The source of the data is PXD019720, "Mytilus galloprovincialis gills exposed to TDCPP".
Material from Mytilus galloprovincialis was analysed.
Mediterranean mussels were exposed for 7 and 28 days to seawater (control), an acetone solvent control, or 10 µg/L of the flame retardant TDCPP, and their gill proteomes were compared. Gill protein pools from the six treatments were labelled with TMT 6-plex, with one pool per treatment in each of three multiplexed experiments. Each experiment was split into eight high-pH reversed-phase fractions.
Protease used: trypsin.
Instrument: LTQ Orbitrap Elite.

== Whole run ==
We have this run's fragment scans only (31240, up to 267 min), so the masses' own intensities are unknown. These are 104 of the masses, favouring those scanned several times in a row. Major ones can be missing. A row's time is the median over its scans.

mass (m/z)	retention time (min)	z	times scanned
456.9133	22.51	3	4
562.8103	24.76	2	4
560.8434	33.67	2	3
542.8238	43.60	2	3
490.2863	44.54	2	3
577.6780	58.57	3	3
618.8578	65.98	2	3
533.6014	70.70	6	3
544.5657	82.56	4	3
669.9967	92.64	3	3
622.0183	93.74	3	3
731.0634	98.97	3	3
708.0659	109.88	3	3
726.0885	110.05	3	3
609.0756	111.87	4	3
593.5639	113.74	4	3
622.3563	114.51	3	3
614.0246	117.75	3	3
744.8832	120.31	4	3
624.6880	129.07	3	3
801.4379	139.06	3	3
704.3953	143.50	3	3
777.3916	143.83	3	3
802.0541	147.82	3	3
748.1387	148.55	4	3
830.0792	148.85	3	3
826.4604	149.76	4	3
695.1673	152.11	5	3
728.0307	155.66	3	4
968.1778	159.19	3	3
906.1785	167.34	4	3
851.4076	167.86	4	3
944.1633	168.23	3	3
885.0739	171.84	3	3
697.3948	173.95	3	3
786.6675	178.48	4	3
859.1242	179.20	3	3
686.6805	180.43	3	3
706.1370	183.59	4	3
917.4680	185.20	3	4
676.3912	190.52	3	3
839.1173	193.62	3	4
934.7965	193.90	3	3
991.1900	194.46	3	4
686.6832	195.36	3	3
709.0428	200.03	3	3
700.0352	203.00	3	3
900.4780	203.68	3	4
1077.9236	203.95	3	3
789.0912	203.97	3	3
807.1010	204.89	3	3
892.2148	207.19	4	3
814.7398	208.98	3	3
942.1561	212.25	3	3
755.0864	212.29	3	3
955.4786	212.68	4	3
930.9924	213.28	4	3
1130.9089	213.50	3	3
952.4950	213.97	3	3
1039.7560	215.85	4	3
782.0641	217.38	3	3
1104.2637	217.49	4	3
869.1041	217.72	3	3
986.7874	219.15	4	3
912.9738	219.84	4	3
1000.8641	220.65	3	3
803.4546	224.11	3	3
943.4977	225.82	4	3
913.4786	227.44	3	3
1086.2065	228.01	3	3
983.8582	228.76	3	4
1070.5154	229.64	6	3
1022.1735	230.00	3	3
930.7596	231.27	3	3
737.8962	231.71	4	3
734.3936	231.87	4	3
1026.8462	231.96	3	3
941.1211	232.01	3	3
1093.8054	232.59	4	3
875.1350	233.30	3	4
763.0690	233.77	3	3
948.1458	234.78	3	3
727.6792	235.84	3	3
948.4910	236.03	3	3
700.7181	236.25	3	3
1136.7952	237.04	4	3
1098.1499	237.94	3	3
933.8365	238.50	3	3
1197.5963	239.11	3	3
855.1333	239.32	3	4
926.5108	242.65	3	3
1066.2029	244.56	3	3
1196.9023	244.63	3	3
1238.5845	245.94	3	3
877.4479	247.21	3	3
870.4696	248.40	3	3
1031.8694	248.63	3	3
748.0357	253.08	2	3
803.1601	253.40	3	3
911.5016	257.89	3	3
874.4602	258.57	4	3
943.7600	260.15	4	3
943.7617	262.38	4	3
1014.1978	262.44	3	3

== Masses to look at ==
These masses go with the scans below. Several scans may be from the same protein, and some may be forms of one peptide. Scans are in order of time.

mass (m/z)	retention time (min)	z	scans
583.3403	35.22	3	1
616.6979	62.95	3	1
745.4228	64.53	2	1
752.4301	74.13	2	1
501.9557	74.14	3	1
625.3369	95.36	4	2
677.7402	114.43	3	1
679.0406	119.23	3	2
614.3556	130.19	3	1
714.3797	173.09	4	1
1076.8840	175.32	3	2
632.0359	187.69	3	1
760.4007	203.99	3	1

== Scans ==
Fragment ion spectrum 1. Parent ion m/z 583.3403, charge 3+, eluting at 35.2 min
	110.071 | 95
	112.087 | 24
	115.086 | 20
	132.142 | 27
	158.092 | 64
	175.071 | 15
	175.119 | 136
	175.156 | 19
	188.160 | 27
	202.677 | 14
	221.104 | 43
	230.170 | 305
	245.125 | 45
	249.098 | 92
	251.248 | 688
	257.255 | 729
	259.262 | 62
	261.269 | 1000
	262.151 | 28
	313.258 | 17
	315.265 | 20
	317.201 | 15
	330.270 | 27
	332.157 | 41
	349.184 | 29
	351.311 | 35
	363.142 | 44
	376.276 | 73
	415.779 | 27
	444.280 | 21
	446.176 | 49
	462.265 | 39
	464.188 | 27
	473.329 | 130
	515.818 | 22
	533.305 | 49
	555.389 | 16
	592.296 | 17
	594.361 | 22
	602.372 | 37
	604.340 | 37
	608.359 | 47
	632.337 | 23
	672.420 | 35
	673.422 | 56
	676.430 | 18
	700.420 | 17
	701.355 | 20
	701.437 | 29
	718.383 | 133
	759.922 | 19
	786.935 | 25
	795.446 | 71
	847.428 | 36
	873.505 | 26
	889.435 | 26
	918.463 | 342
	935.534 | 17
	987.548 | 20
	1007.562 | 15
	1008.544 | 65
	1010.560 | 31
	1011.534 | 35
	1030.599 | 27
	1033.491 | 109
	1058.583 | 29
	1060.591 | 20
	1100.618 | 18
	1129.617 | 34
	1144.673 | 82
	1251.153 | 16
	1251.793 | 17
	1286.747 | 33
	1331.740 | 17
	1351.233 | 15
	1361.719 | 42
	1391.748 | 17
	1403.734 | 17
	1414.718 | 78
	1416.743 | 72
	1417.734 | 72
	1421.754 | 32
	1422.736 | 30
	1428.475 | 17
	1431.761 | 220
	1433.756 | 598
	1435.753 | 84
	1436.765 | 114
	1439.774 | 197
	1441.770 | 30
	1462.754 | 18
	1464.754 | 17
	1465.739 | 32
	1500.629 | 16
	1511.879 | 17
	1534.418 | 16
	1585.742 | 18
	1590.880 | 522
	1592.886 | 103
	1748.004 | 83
ID: (tmt)-KK(tmt)DAENAALSSR [75%]; alternatively K(tmt)K(tmt)DAENAALSSR [20%]
Interpreted peaks (first sequence): 112.087 imm. R-NH3 | 158.092 y1-NH3 | 175.119 y1 | 230.170 tag ion | 245.125 y2-NH3 | 262.151 y2 | 330.270 a1 | 332.157 y3-NH3 | 349.184 y3 | 415.779 b3²⁺ | 462.265 y4 | 515.818 b5²⁺ | 533.305 y5 | 604.340 y6 | 608.359 b7²⁺ | 700.420 b9²⁺ | 701.355 y7-NH3 | 718.383 y7 | 847.428 y8 | 918.463 y9 | 1033.491 y10 | 1144.673 b6 | 1286.747 b8 | 1748.004 prec

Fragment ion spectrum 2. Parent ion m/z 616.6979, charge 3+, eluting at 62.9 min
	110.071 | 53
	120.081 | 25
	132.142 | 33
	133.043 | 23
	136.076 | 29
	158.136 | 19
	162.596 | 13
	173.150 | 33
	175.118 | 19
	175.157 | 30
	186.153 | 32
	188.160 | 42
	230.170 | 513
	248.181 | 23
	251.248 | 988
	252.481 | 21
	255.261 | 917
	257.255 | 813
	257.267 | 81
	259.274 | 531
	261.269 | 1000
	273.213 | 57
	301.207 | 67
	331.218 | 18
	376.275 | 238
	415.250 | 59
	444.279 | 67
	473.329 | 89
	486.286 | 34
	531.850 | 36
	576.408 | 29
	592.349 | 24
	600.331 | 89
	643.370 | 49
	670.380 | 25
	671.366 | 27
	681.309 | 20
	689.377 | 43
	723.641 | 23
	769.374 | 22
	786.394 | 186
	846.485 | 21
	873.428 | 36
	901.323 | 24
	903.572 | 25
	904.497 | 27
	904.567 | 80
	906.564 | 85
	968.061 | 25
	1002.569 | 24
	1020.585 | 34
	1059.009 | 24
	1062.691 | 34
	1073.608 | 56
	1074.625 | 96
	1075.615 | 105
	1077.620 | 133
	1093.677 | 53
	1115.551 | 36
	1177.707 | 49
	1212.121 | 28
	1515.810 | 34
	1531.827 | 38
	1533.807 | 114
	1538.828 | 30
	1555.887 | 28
ID: (tmt)-ANANAN(deam)SLEK(tmt)K(tmt) [90%]
Interpreted peaks: 230.170 tag ion | 273.213 a1 | 301.207 b1 | 376.275 y1 | 415.250 b2 | 486.286 b3 | 531.850 y5²⁺ | 600.331 b4 | 643.370 a5 | 671.366 b5 | 769.374 b6-NH3 | 786.394 b6 | 873.428 b7 | 1062.691 y5 | 1115.551 b9

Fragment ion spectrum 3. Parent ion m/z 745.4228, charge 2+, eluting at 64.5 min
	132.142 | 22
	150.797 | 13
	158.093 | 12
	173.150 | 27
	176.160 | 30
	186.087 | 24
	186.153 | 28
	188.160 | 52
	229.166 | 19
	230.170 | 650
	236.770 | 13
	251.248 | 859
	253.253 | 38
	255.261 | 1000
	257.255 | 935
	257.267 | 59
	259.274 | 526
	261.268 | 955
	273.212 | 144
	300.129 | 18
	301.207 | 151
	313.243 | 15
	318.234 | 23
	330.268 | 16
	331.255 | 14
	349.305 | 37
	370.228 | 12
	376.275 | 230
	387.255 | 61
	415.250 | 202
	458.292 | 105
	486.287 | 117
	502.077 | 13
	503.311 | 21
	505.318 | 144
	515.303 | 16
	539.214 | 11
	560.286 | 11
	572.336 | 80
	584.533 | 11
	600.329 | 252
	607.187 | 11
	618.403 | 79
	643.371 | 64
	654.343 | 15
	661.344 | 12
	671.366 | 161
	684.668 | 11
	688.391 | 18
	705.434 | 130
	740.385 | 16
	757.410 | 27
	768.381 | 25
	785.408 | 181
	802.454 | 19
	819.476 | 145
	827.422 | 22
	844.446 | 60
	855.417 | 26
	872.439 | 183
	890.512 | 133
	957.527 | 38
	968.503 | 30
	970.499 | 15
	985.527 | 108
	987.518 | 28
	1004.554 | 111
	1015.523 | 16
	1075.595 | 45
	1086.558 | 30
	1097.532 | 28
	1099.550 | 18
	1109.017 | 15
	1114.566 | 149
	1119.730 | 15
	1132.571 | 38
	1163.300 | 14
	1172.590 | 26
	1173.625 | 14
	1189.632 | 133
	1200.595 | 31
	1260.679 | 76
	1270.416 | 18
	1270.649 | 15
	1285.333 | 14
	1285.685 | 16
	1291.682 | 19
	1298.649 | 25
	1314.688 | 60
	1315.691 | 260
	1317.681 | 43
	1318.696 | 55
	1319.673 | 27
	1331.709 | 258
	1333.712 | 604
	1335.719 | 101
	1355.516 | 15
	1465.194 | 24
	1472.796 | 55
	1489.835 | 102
Relative to scan 2, this peptide measures about 358.24 Da lighter. The peaks in common include that scan's b1, b2, b3, b4, b5 and y1.
ID: (tmt)-ANANANSLEK(tmt) [99%]
Interpreted peaks: 230.170 tag ion | 273.212 a1 | 300.129 int. NAN | 301.207 b1 | 376.275 y1 | 387.255 a2 | 415.250 b2 | 458.292 a3 | 486.287 b3 | 505.318 y2 | 572.336 a4 | 600.329 b4 | 618.403 y3 | 643.371 a5 | 654.343 b5-NH3 | 671.366 b5 | 705.434 y4 | 757.410 a6 | 768.381 b6-NH3 | 785.408 b6 | 802.454 y5-NH3 | 819.476 y5 | 844.446 a7 | 855.417 b7-NH3 | 872.439 b7 | 890.512 y6 | 957.527 a8 | 968.503 b8-NH3 | 985.527 b8 | 1004.554 y7 | 1075.595 y8 | 1097.532 b9-NH3 | 1114.566 b9 | 1189.632 y9 | 1489.835 prec

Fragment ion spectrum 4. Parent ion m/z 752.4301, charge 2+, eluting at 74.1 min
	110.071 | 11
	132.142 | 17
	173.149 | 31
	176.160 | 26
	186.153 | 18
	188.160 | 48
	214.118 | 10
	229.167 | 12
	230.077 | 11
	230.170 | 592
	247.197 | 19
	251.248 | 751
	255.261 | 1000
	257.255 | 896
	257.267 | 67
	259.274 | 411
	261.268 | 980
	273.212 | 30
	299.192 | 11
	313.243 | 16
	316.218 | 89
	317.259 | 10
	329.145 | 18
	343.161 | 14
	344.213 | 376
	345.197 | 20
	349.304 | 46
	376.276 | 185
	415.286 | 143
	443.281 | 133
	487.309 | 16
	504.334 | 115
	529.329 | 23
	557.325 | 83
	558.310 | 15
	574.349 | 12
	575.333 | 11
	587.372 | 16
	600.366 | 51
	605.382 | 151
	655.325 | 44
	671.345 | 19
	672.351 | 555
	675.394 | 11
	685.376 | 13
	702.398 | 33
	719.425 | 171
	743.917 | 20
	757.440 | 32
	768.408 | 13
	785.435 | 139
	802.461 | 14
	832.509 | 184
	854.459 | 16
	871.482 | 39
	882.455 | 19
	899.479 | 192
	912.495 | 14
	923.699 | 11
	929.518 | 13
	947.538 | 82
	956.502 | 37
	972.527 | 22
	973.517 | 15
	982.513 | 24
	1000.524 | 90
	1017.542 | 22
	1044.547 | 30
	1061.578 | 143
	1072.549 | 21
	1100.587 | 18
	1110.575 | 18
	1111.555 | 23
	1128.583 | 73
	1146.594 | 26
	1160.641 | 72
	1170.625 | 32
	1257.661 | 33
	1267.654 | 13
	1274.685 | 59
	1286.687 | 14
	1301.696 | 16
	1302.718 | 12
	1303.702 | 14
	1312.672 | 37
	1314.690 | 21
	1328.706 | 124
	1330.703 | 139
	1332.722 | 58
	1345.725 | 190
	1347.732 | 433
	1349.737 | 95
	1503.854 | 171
ID: (tmt)-NVNDLNTQK(tmt) [99%]
Interpreted peaks: 230.170 tag ion | 316.218 a1 | 329.145 int. VND | 343.161 int. NDL | 344.213 b1 | 376.276 y1 | 415.286 a2 | 443.281 b2 | 487.309 y2-NH3 | 504.334 y2 | 529.329 a3 | 557.325 b3 | 587.372 y3-H2O | 605.382 y3 | 655.325 b4-NH3 | 672.351 b4 | 702.398 y4-NH3 | 719.425 y4 | 743.917 prec-NH3²⁺ | 757.440 a5 | 768.408 b5-NH3 | 785.435 b5 | 832.509 y5 | 871.482 a6 | 882.455 b6-NH3 | 899.479 b6 | 929.518 y6-H2O | 947.538 y6 | 972.527 a7 | 982.513 b7-H2O | 1000.524 b7 | 1044.547 y7-NH3 | 1061.578 y7 | 1100.587 a8 | 1110.575 b8-H2O | 1111.555 b8-NH3 | 1128.583 b8 | 1160.641 y8 | 1503.854 prec

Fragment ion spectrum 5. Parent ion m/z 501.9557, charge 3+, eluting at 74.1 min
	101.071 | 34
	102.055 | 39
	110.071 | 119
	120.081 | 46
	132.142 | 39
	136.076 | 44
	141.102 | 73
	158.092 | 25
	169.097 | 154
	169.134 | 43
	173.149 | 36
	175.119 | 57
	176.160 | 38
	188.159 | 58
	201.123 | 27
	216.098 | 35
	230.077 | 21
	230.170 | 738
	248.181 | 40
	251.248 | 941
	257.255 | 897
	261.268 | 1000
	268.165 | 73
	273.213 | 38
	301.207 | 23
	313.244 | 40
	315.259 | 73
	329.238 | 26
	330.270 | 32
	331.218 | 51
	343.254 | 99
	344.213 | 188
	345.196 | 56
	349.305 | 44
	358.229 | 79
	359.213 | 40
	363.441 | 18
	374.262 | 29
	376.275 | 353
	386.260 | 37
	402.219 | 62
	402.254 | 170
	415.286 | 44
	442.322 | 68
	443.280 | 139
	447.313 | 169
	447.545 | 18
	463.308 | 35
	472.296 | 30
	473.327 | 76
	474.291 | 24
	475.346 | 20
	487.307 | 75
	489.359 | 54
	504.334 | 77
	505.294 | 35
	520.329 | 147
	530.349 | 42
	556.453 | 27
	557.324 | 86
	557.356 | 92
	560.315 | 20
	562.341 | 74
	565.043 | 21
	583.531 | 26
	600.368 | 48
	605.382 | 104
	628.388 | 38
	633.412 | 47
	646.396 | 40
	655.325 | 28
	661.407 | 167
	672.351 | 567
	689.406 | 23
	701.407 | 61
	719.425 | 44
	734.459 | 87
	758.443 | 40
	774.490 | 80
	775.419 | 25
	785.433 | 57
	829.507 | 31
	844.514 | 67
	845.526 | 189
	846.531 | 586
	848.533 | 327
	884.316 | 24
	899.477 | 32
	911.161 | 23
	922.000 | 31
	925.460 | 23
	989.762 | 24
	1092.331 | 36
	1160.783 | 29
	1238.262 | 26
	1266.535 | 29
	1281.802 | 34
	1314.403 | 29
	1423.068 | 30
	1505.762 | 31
Same neutral mass as scan 4, at another charge and at about the same time. The peaks in common include scan 4's b3, b4, b5, b6, y1, y2, y3 and y4.
ID: (tmt)-NVNDLNTQK(tmt) [99%]
Interpreted peaks: 101.071 imm. Q | 230.170 tag ion | 344.213 b1 | 376.275 y1 | 415.286 a2 | 443.280 b2 | 487.307 y2-NH3 | 504.334 y2 | 557.324 b3 | 605.382 y3 | 655.325 b4-NH3 | 672.351 b4 | 701.407 y4-H2O | 719.425 y4 | 785.433 b5 | 899.477 b6

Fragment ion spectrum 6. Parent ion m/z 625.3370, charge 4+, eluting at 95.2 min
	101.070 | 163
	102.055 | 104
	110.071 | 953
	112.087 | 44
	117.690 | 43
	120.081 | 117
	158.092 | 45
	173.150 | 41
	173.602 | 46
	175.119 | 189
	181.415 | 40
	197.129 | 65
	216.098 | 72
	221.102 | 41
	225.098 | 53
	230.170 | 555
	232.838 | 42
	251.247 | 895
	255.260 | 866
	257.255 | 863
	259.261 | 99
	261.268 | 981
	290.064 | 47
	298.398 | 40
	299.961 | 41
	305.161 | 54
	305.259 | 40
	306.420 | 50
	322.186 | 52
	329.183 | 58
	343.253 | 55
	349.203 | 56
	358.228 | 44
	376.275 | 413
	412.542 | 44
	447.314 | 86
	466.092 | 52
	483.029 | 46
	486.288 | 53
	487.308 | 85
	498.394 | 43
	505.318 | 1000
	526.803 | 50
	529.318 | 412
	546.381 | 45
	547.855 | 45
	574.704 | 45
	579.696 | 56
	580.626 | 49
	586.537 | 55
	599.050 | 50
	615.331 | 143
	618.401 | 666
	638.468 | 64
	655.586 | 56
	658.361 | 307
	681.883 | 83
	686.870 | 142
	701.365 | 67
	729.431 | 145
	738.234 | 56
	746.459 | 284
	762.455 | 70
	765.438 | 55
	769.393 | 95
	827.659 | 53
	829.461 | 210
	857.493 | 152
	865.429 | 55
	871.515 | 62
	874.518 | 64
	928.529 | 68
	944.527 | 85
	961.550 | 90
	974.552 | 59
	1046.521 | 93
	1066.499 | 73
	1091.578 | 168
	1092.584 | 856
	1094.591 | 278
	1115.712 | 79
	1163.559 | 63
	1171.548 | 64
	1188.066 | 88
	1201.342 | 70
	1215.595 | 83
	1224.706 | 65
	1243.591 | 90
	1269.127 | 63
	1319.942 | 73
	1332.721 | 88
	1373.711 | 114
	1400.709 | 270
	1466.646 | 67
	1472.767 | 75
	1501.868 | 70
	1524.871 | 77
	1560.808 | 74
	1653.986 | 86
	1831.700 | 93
ID: (tmt)-LADELRSEQEHSQQIEK(tmt) [99%]
Interpreted peaks: 101.070 imm. Q | 102.055 imm. E | 110.071 imm. H | 112.087 imm. R-NH3 | 230.170 tag ion | 343.253 b1 | 376.275 y1 | 487.308 y2-H2O | 505.318 y2 | 529.318 b3 | 618.401 y3 | 658.361 b4 | 729.431 y4-NH3 | 746.459 y4 | 769.393 b11²⁺ | 857.493 y5-NH3 | 874.518 y5 | 944.527 y6-NH3 | 961.550 y6 | 1400.709 b10

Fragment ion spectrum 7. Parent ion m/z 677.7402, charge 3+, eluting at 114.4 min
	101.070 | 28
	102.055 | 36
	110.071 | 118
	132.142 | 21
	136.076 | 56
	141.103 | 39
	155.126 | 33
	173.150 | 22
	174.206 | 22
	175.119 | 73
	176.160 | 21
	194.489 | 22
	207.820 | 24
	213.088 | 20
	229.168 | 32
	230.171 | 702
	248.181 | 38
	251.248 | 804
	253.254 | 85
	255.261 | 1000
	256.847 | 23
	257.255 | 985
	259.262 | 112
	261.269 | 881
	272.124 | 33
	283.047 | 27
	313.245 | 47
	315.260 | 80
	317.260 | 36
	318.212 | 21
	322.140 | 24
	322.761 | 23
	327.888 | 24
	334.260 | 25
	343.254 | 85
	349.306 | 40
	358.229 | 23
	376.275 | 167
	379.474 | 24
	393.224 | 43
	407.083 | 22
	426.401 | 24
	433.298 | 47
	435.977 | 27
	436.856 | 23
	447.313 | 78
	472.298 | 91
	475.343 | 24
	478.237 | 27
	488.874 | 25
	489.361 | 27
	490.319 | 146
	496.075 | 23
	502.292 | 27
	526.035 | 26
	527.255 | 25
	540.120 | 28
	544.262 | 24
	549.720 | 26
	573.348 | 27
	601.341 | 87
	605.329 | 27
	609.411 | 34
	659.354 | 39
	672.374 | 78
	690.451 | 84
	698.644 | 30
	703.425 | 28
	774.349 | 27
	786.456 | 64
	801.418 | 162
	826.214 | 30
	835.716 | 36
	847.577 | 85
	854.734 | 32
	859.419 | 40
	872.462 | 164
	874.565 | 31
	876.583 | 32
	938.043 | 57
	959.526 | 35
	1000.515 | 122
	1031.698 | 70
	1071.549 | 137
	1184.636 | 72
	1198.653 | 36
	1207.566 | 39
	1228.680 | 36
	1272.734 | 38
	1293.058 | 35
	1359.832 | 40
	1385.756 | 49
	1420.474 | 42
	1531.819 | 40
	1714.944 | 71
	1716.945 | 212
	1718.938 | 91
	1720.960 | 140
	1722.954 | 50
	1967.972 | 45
ID: (tmt)-LEEAEAQALK(tmt)GGK(tmt) [99%]
Interpreted peaks: 101.070 imm. Q | 102.055 imm. E | 230.171 tag ion | 315.260 a1 | 343.254 b1 | 376.275 y1 | 433.298 y2 | 472.298 b2 | 490.319 y3 | 573.348 a3 | 601.341 b3 | 672.374 b4 | 801.418 b5 | 847.577 y4 | 872.462 b6 | 1000.515 b7 | 1031.698 y6 | 1071.549 b8 | 1184.636 b9 | 1359.832 y9

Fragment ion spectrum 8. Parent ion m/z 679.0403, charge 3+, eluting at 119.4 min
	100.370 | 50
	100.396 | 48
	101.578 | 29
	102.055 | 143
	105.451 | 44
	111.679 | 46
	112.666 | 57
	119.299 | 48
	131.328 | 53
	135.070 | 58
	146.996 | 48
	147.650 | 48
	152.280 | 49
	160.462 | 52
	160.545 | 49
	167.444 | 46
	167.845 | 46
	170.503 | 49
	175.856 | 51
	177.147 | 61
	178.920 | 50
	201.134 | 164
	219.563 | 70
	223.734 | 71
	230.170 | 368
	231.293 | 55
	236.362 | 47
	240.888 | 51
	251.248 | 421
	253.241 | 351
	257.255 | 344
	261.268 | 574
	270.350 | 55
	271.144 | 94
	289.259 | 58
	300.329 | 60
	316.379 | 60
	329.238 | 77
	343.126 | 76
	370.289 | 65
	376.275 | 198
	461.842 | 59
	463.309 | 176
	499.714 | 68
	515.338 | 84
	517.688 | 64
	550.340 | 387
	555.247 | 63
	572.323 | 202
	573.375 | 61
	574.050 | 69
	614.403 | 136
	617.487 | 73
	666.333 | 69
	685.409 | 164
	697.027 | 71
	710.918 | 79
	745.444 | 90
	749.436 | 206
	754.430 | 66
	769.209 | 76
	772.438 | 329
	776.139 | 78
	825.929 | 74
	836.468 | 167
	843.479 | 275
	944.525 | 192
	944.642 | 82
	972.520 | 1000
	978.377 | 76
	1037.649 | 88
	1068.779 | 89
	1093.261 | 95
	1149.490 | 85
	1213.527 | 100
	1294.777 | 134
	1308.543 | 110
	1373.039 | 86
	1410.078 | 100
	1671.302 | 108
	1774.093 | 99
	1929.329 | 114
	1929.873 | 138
ID: (tmt)-VNELSAEVQSAQSSK(tmt) [99%]
Interpreted peaks: 102.055 imm. E | 230.170 tag ion | 329.238 b1 | 376.275 y1 | 463.309 y2 | 550.340 y3 | 572.323 b3 | 685.409 b4 | 749.436 y5 | 754.430 b5-H2O | 772.438 b5 | 836.468 y6 | 843.479 b6 | 944.525 a7 | 972.520 b7

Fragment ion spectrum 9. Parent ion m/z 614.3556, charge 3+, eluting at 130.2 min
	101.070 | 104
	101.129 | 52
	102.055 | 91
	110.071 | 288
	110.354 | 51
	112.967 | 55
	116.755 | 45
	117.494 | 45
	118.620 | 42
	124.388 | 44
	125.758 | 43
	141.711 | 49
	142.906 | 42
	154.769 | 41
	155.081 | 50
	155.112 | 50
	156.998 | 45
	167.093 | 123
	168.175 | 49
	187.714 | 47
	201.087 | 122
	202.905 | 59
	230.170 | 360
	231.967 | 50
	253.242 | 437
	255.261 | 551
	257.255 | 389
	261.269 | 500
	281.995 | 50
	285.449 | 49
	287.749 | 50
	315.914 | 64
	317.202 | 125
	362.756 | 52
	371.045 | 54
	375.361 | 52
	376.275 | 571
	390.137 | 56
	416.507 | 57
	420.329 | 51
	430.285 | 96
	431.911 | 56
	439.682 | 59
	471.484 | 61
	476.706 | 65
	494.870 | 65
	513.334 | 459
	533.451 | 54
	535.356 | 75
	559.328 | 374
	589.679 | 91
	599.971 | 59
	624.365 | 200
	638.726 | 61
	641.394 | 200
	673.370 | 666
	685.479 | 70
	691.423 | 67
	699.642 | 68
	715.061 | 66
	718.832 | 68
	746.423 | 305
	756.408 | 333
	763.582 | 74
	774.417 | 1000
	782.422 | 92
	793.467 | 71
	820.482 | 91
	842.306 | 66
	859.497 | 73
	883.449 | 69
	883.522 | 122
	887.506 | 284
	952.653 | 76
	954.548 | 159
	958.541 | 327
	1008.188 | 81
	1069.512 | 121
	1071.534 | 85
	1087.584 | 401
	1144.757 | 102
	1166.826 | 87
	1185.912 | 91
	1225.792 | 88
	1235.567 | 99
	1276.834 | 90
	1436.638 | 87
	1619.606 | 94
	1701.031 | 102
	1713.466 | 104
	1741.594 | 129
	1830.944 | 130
ID: (tmt)-SLENTIAELQHK(tmt) [99%]
Interpreted peaks: 101.070 imm. Q | 102.055 imm. E | 110.071 imm. H | 201.087 int. AE | 230.170 tag ion | 317.202 b1 | 376.275 y1 | 430.285 b2 | 513.334 y2 | 559.328 b3 | 624.365 y3-NH3 | 641.394 y3 | 673.370 b4 | 746.423 a5 | 756.408 b5-H2O | 774.417 b5 | 883.522 y5 | 887.506 b6 | 954.548 y6 | 958.541 b7 | 1087.584 b8

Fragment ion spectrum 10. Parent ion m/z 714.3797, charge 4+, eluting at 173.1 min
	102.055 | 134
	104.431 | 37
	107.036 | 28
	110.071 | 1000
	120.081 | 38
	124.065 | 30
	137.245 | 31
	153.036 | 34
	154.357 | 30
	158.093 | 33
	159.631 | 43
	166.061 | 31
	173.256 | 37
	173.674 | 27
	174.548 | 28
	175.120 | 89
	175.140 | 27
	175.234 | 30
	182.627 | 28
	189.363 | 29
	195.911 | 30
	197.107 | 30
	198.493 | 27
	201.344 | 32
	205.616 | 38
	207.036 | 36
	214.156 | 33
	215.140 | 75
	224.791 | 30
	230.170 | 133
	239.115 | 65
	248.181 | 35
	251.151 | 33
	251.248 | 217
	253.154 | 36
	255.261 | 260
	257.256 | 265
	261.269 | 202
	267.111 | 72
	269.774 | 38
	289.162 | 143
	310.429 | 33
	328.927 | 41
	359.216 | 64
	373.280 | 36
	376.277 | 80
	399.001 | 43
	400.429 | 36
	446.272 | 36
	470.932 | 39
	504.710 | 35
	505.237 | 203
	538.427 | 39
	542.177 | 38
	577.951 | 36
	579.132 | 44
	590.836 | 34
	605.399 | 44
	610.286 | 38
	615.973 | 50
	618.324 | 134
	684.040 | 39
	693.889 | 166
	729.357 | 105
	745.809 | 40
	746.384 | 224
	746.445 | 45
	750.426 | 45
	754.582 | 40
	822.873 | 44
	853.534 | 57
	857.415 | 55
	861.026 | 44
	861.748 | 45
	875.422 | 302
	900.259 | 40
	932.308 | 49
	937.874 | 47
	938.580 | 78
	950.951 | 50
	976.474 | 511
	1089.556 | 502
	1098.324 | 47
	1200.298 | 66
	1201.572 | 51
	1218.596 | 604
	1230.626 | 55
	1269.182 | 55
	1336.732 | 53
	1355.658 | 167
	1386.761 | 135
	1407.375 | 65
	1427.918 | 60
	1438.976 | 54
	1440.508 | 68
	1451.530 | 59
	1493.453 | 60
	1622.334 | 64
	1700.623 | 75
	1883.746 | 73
ID: (tmt)-ENK(tmt)NLAEEIHELTEQLSEGGR [99%]
Interpreted peaks: 102.055 imm. E | 110.071 imm. H | 158.093 y1-NH3 | 175.120 y1 | 215.140 int. LT | 230.170 tag ion | 239.115 int. HE-CO | 251.151 int. IH | 267.111 int. HE | 289.162 y3 | 359.216 b1 | 505.237 y5 | 618.324 y6 | 693.889 b8²⁺ | 729.357 y7-NH3 | 746.384 y7 | 750.426 b9²⁺ | 857.415 y8-H2O | 875.422 y8 | 976.474 y9 | 1089.556 y10 | 1201.572 y11-NH3 | 1218.596 y11 | 1355.658 y12 | 1386.761 b8

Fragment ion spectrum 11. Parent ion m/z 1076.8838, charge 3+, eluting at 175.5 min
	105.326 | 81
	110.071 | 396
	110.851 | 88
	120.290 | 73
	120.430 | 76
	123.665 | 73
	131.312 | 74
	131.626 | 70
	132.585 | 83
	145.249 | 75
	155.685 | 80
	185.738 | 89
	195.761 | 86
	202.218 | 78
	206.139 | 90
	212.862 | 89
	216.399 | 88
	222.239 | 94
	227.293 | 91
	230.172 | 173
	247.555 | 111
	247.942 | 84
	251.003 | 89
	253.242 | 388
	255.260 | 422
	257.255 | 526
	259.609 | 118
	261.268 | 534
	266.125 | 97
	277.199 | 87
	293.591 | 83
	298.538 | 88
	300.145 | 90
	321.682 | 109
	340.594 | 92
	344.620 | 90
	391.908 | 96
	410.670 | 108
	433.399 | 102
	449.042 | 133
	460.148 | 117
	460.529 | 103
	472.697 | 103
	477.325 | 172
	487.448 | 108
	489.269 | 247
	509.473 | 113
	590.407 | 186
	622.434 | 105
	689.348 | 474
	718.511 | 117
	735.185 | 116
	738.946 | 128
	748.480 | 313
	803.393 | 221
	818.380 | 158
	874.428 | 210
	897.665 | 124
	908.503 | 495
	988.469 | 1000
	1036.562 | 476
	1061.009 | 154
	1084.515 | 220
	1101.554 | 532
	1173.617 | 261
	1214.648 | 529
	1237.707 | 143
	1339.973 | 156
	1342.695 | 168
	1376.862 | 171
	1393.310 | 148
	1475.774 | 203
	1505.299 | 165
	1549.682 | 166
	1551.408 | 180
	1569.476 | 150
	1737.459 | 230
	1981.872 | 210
ID: (tmt)-MQAENANIIQQLEDVEHQC(cam)SAITK(tmt) [99%]
Interpreted peaks: 110.071 imm. H | 230.172 tag ion | 266.125 int. HQ | 477.325 y2 | 489.269 b2 | 590.407 y3 | 689.348 b4 | 748.480 y5 | 803.393 b5 | 874.428 b6 | 908.503 y6 | 988.469 b7 | 1036.562 y7 | 1084.515 b8-NH3 | 1101.554 b8 | 1173.617 y8 | 1214.648 b9 | 1342.695 b10

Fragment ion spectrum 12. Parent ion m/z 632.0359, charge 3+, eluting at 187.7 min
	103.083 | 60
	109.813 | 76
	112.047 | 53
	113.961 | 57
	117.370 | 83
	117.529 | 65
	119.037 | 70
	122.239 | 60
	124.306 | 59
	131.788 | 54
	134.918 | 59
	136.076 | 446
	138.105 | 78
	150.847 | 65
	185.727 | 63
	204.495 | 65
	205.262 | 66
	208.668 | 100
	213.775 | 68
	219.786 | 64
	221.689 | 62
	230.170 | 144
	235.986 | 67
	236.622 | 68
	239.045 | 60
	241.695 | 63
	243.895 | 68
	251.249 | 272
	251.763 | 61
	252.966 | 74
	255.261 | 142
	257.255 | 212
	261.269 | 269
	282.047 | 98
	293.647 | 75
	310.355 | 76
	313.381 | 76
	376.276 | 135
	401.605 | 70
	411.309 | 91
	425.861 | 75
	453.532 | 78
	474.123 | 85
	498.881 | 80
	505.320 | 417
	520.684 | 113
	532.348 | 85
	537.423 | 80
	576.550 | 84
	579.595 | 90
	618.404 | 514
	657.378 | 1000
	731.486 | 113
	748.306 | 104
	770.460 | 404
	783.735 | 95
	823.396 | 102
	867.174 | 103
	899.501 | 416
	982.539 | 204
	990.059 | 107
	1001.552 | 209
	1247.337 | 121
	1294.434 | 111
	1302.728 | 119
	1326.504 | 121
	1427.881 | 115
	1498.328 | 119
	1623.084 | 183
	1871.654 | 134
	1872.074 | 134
ID: (tmt)-IAGADIETYLLEK(tmt) [99%]
Interpreted peaks: 136.076 imm. Y | 230.170 tag ion | 376.276 y1 | 505.320 y2 | 618.404 y3 | 657.378 b5 | 731.486 y4 | 770.460 b6 | 899.501 b7 | 982.539 b8-H2O

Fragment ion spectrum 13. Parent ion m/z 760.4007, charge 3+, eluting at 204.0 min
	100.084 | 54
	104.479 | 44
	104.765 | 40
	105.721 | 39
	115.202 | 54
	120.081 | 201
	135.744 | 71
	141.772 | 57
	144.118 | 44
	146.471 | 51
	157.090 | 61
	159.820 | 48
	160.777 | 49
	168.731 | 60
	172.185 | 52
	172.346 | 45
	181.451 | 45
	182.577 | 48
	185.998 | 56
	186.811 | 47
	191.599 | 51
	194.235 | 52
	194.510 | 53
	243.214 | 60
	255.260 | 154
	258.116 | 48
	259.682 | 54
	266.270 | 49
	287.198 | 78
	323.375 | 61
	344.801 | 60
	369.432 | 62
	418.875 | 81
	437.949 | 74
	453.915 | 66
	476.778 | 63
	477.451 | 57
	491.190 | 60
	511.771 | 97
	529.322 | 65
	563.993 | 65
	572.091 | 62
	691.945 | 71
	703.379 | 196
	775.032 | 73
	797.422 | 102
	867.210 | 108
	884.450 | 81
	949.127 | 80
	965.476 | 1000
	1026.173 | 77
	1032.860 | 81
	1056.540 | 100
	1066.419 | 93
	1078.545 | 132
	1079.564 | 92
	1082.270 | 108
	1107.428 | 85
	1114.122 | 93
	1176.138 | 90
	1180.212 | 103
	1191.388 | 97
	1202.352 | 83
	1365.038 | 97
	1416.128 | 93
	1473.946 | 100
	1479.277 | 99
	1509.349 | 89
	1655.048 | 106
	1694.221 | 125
ID: (tmt)-IADSSFDILGFSYEEK(tmt) [90%]
Interpreted peaks: 120.081 imm. F | 529.322 b3 | 703.379 b5 | 797.422 y4 | 884.450 y5 | 965.476 b7 | 1078.545 b8

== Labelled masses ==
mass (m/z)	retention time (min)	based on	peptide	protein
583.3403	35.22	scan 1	(tmt)-KK(tmt)DAENAALSSR (site uncertain)	MHC
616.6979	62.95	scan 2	(tmt)-ANANAN(deam)SLEK(tmt)K(tmt)	MHC
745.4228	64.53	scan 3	(tmt)-ANANANSLEK(tmt)	MHC
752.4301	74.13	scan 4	(tmt)-NVNDLNTQK(tmt)	MHC
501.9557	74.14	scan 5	(tmt)-NVNDLNTQK(tmt)	MHC
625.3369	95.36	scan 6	(tmt)-LADELRSEQEHSQQIEK(tmt)	MHC
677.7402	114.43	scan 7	(tmt)-LEEAEAQALK(tmt)GGK(tmt)	MHC
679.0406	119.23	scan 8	(tmt)-VNELSAEVQSAQSSK(tmt)	MHC
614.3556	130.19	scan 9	(tmt)-SLENTIAELQHK(tmt)	MHC
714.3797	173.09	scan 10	(tmt)-ENK(tmt)NLAEEIHELTEQLSEGGR	MHC
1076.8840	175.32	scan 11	(tmt)-MQAENANIIQQLEDVEHQC(cam)SAITK(tmt)	MHC
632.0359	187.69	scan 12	(tmt)-IAGADIETYLLEK(tmt)	MHC
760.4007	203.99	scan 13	(tmt)-IADSSFDILGFSYEEK(tmt)	MHC

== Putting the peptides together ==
- Scans 1, 2, 3, 4, 5, 6, 7, 8, 9, 10, 11, 12 and 13: 12 peptides of Myosin heavy chain (MHC, Q9U0S7). These scans cover residues 25-37, 98-113, 846-857, 1015-1026, 1033-1041, 1044-1067, 1199-1209, 1265-1285, 1477-1491, 1529-1545 and 1561-1573 of its 1705 residues.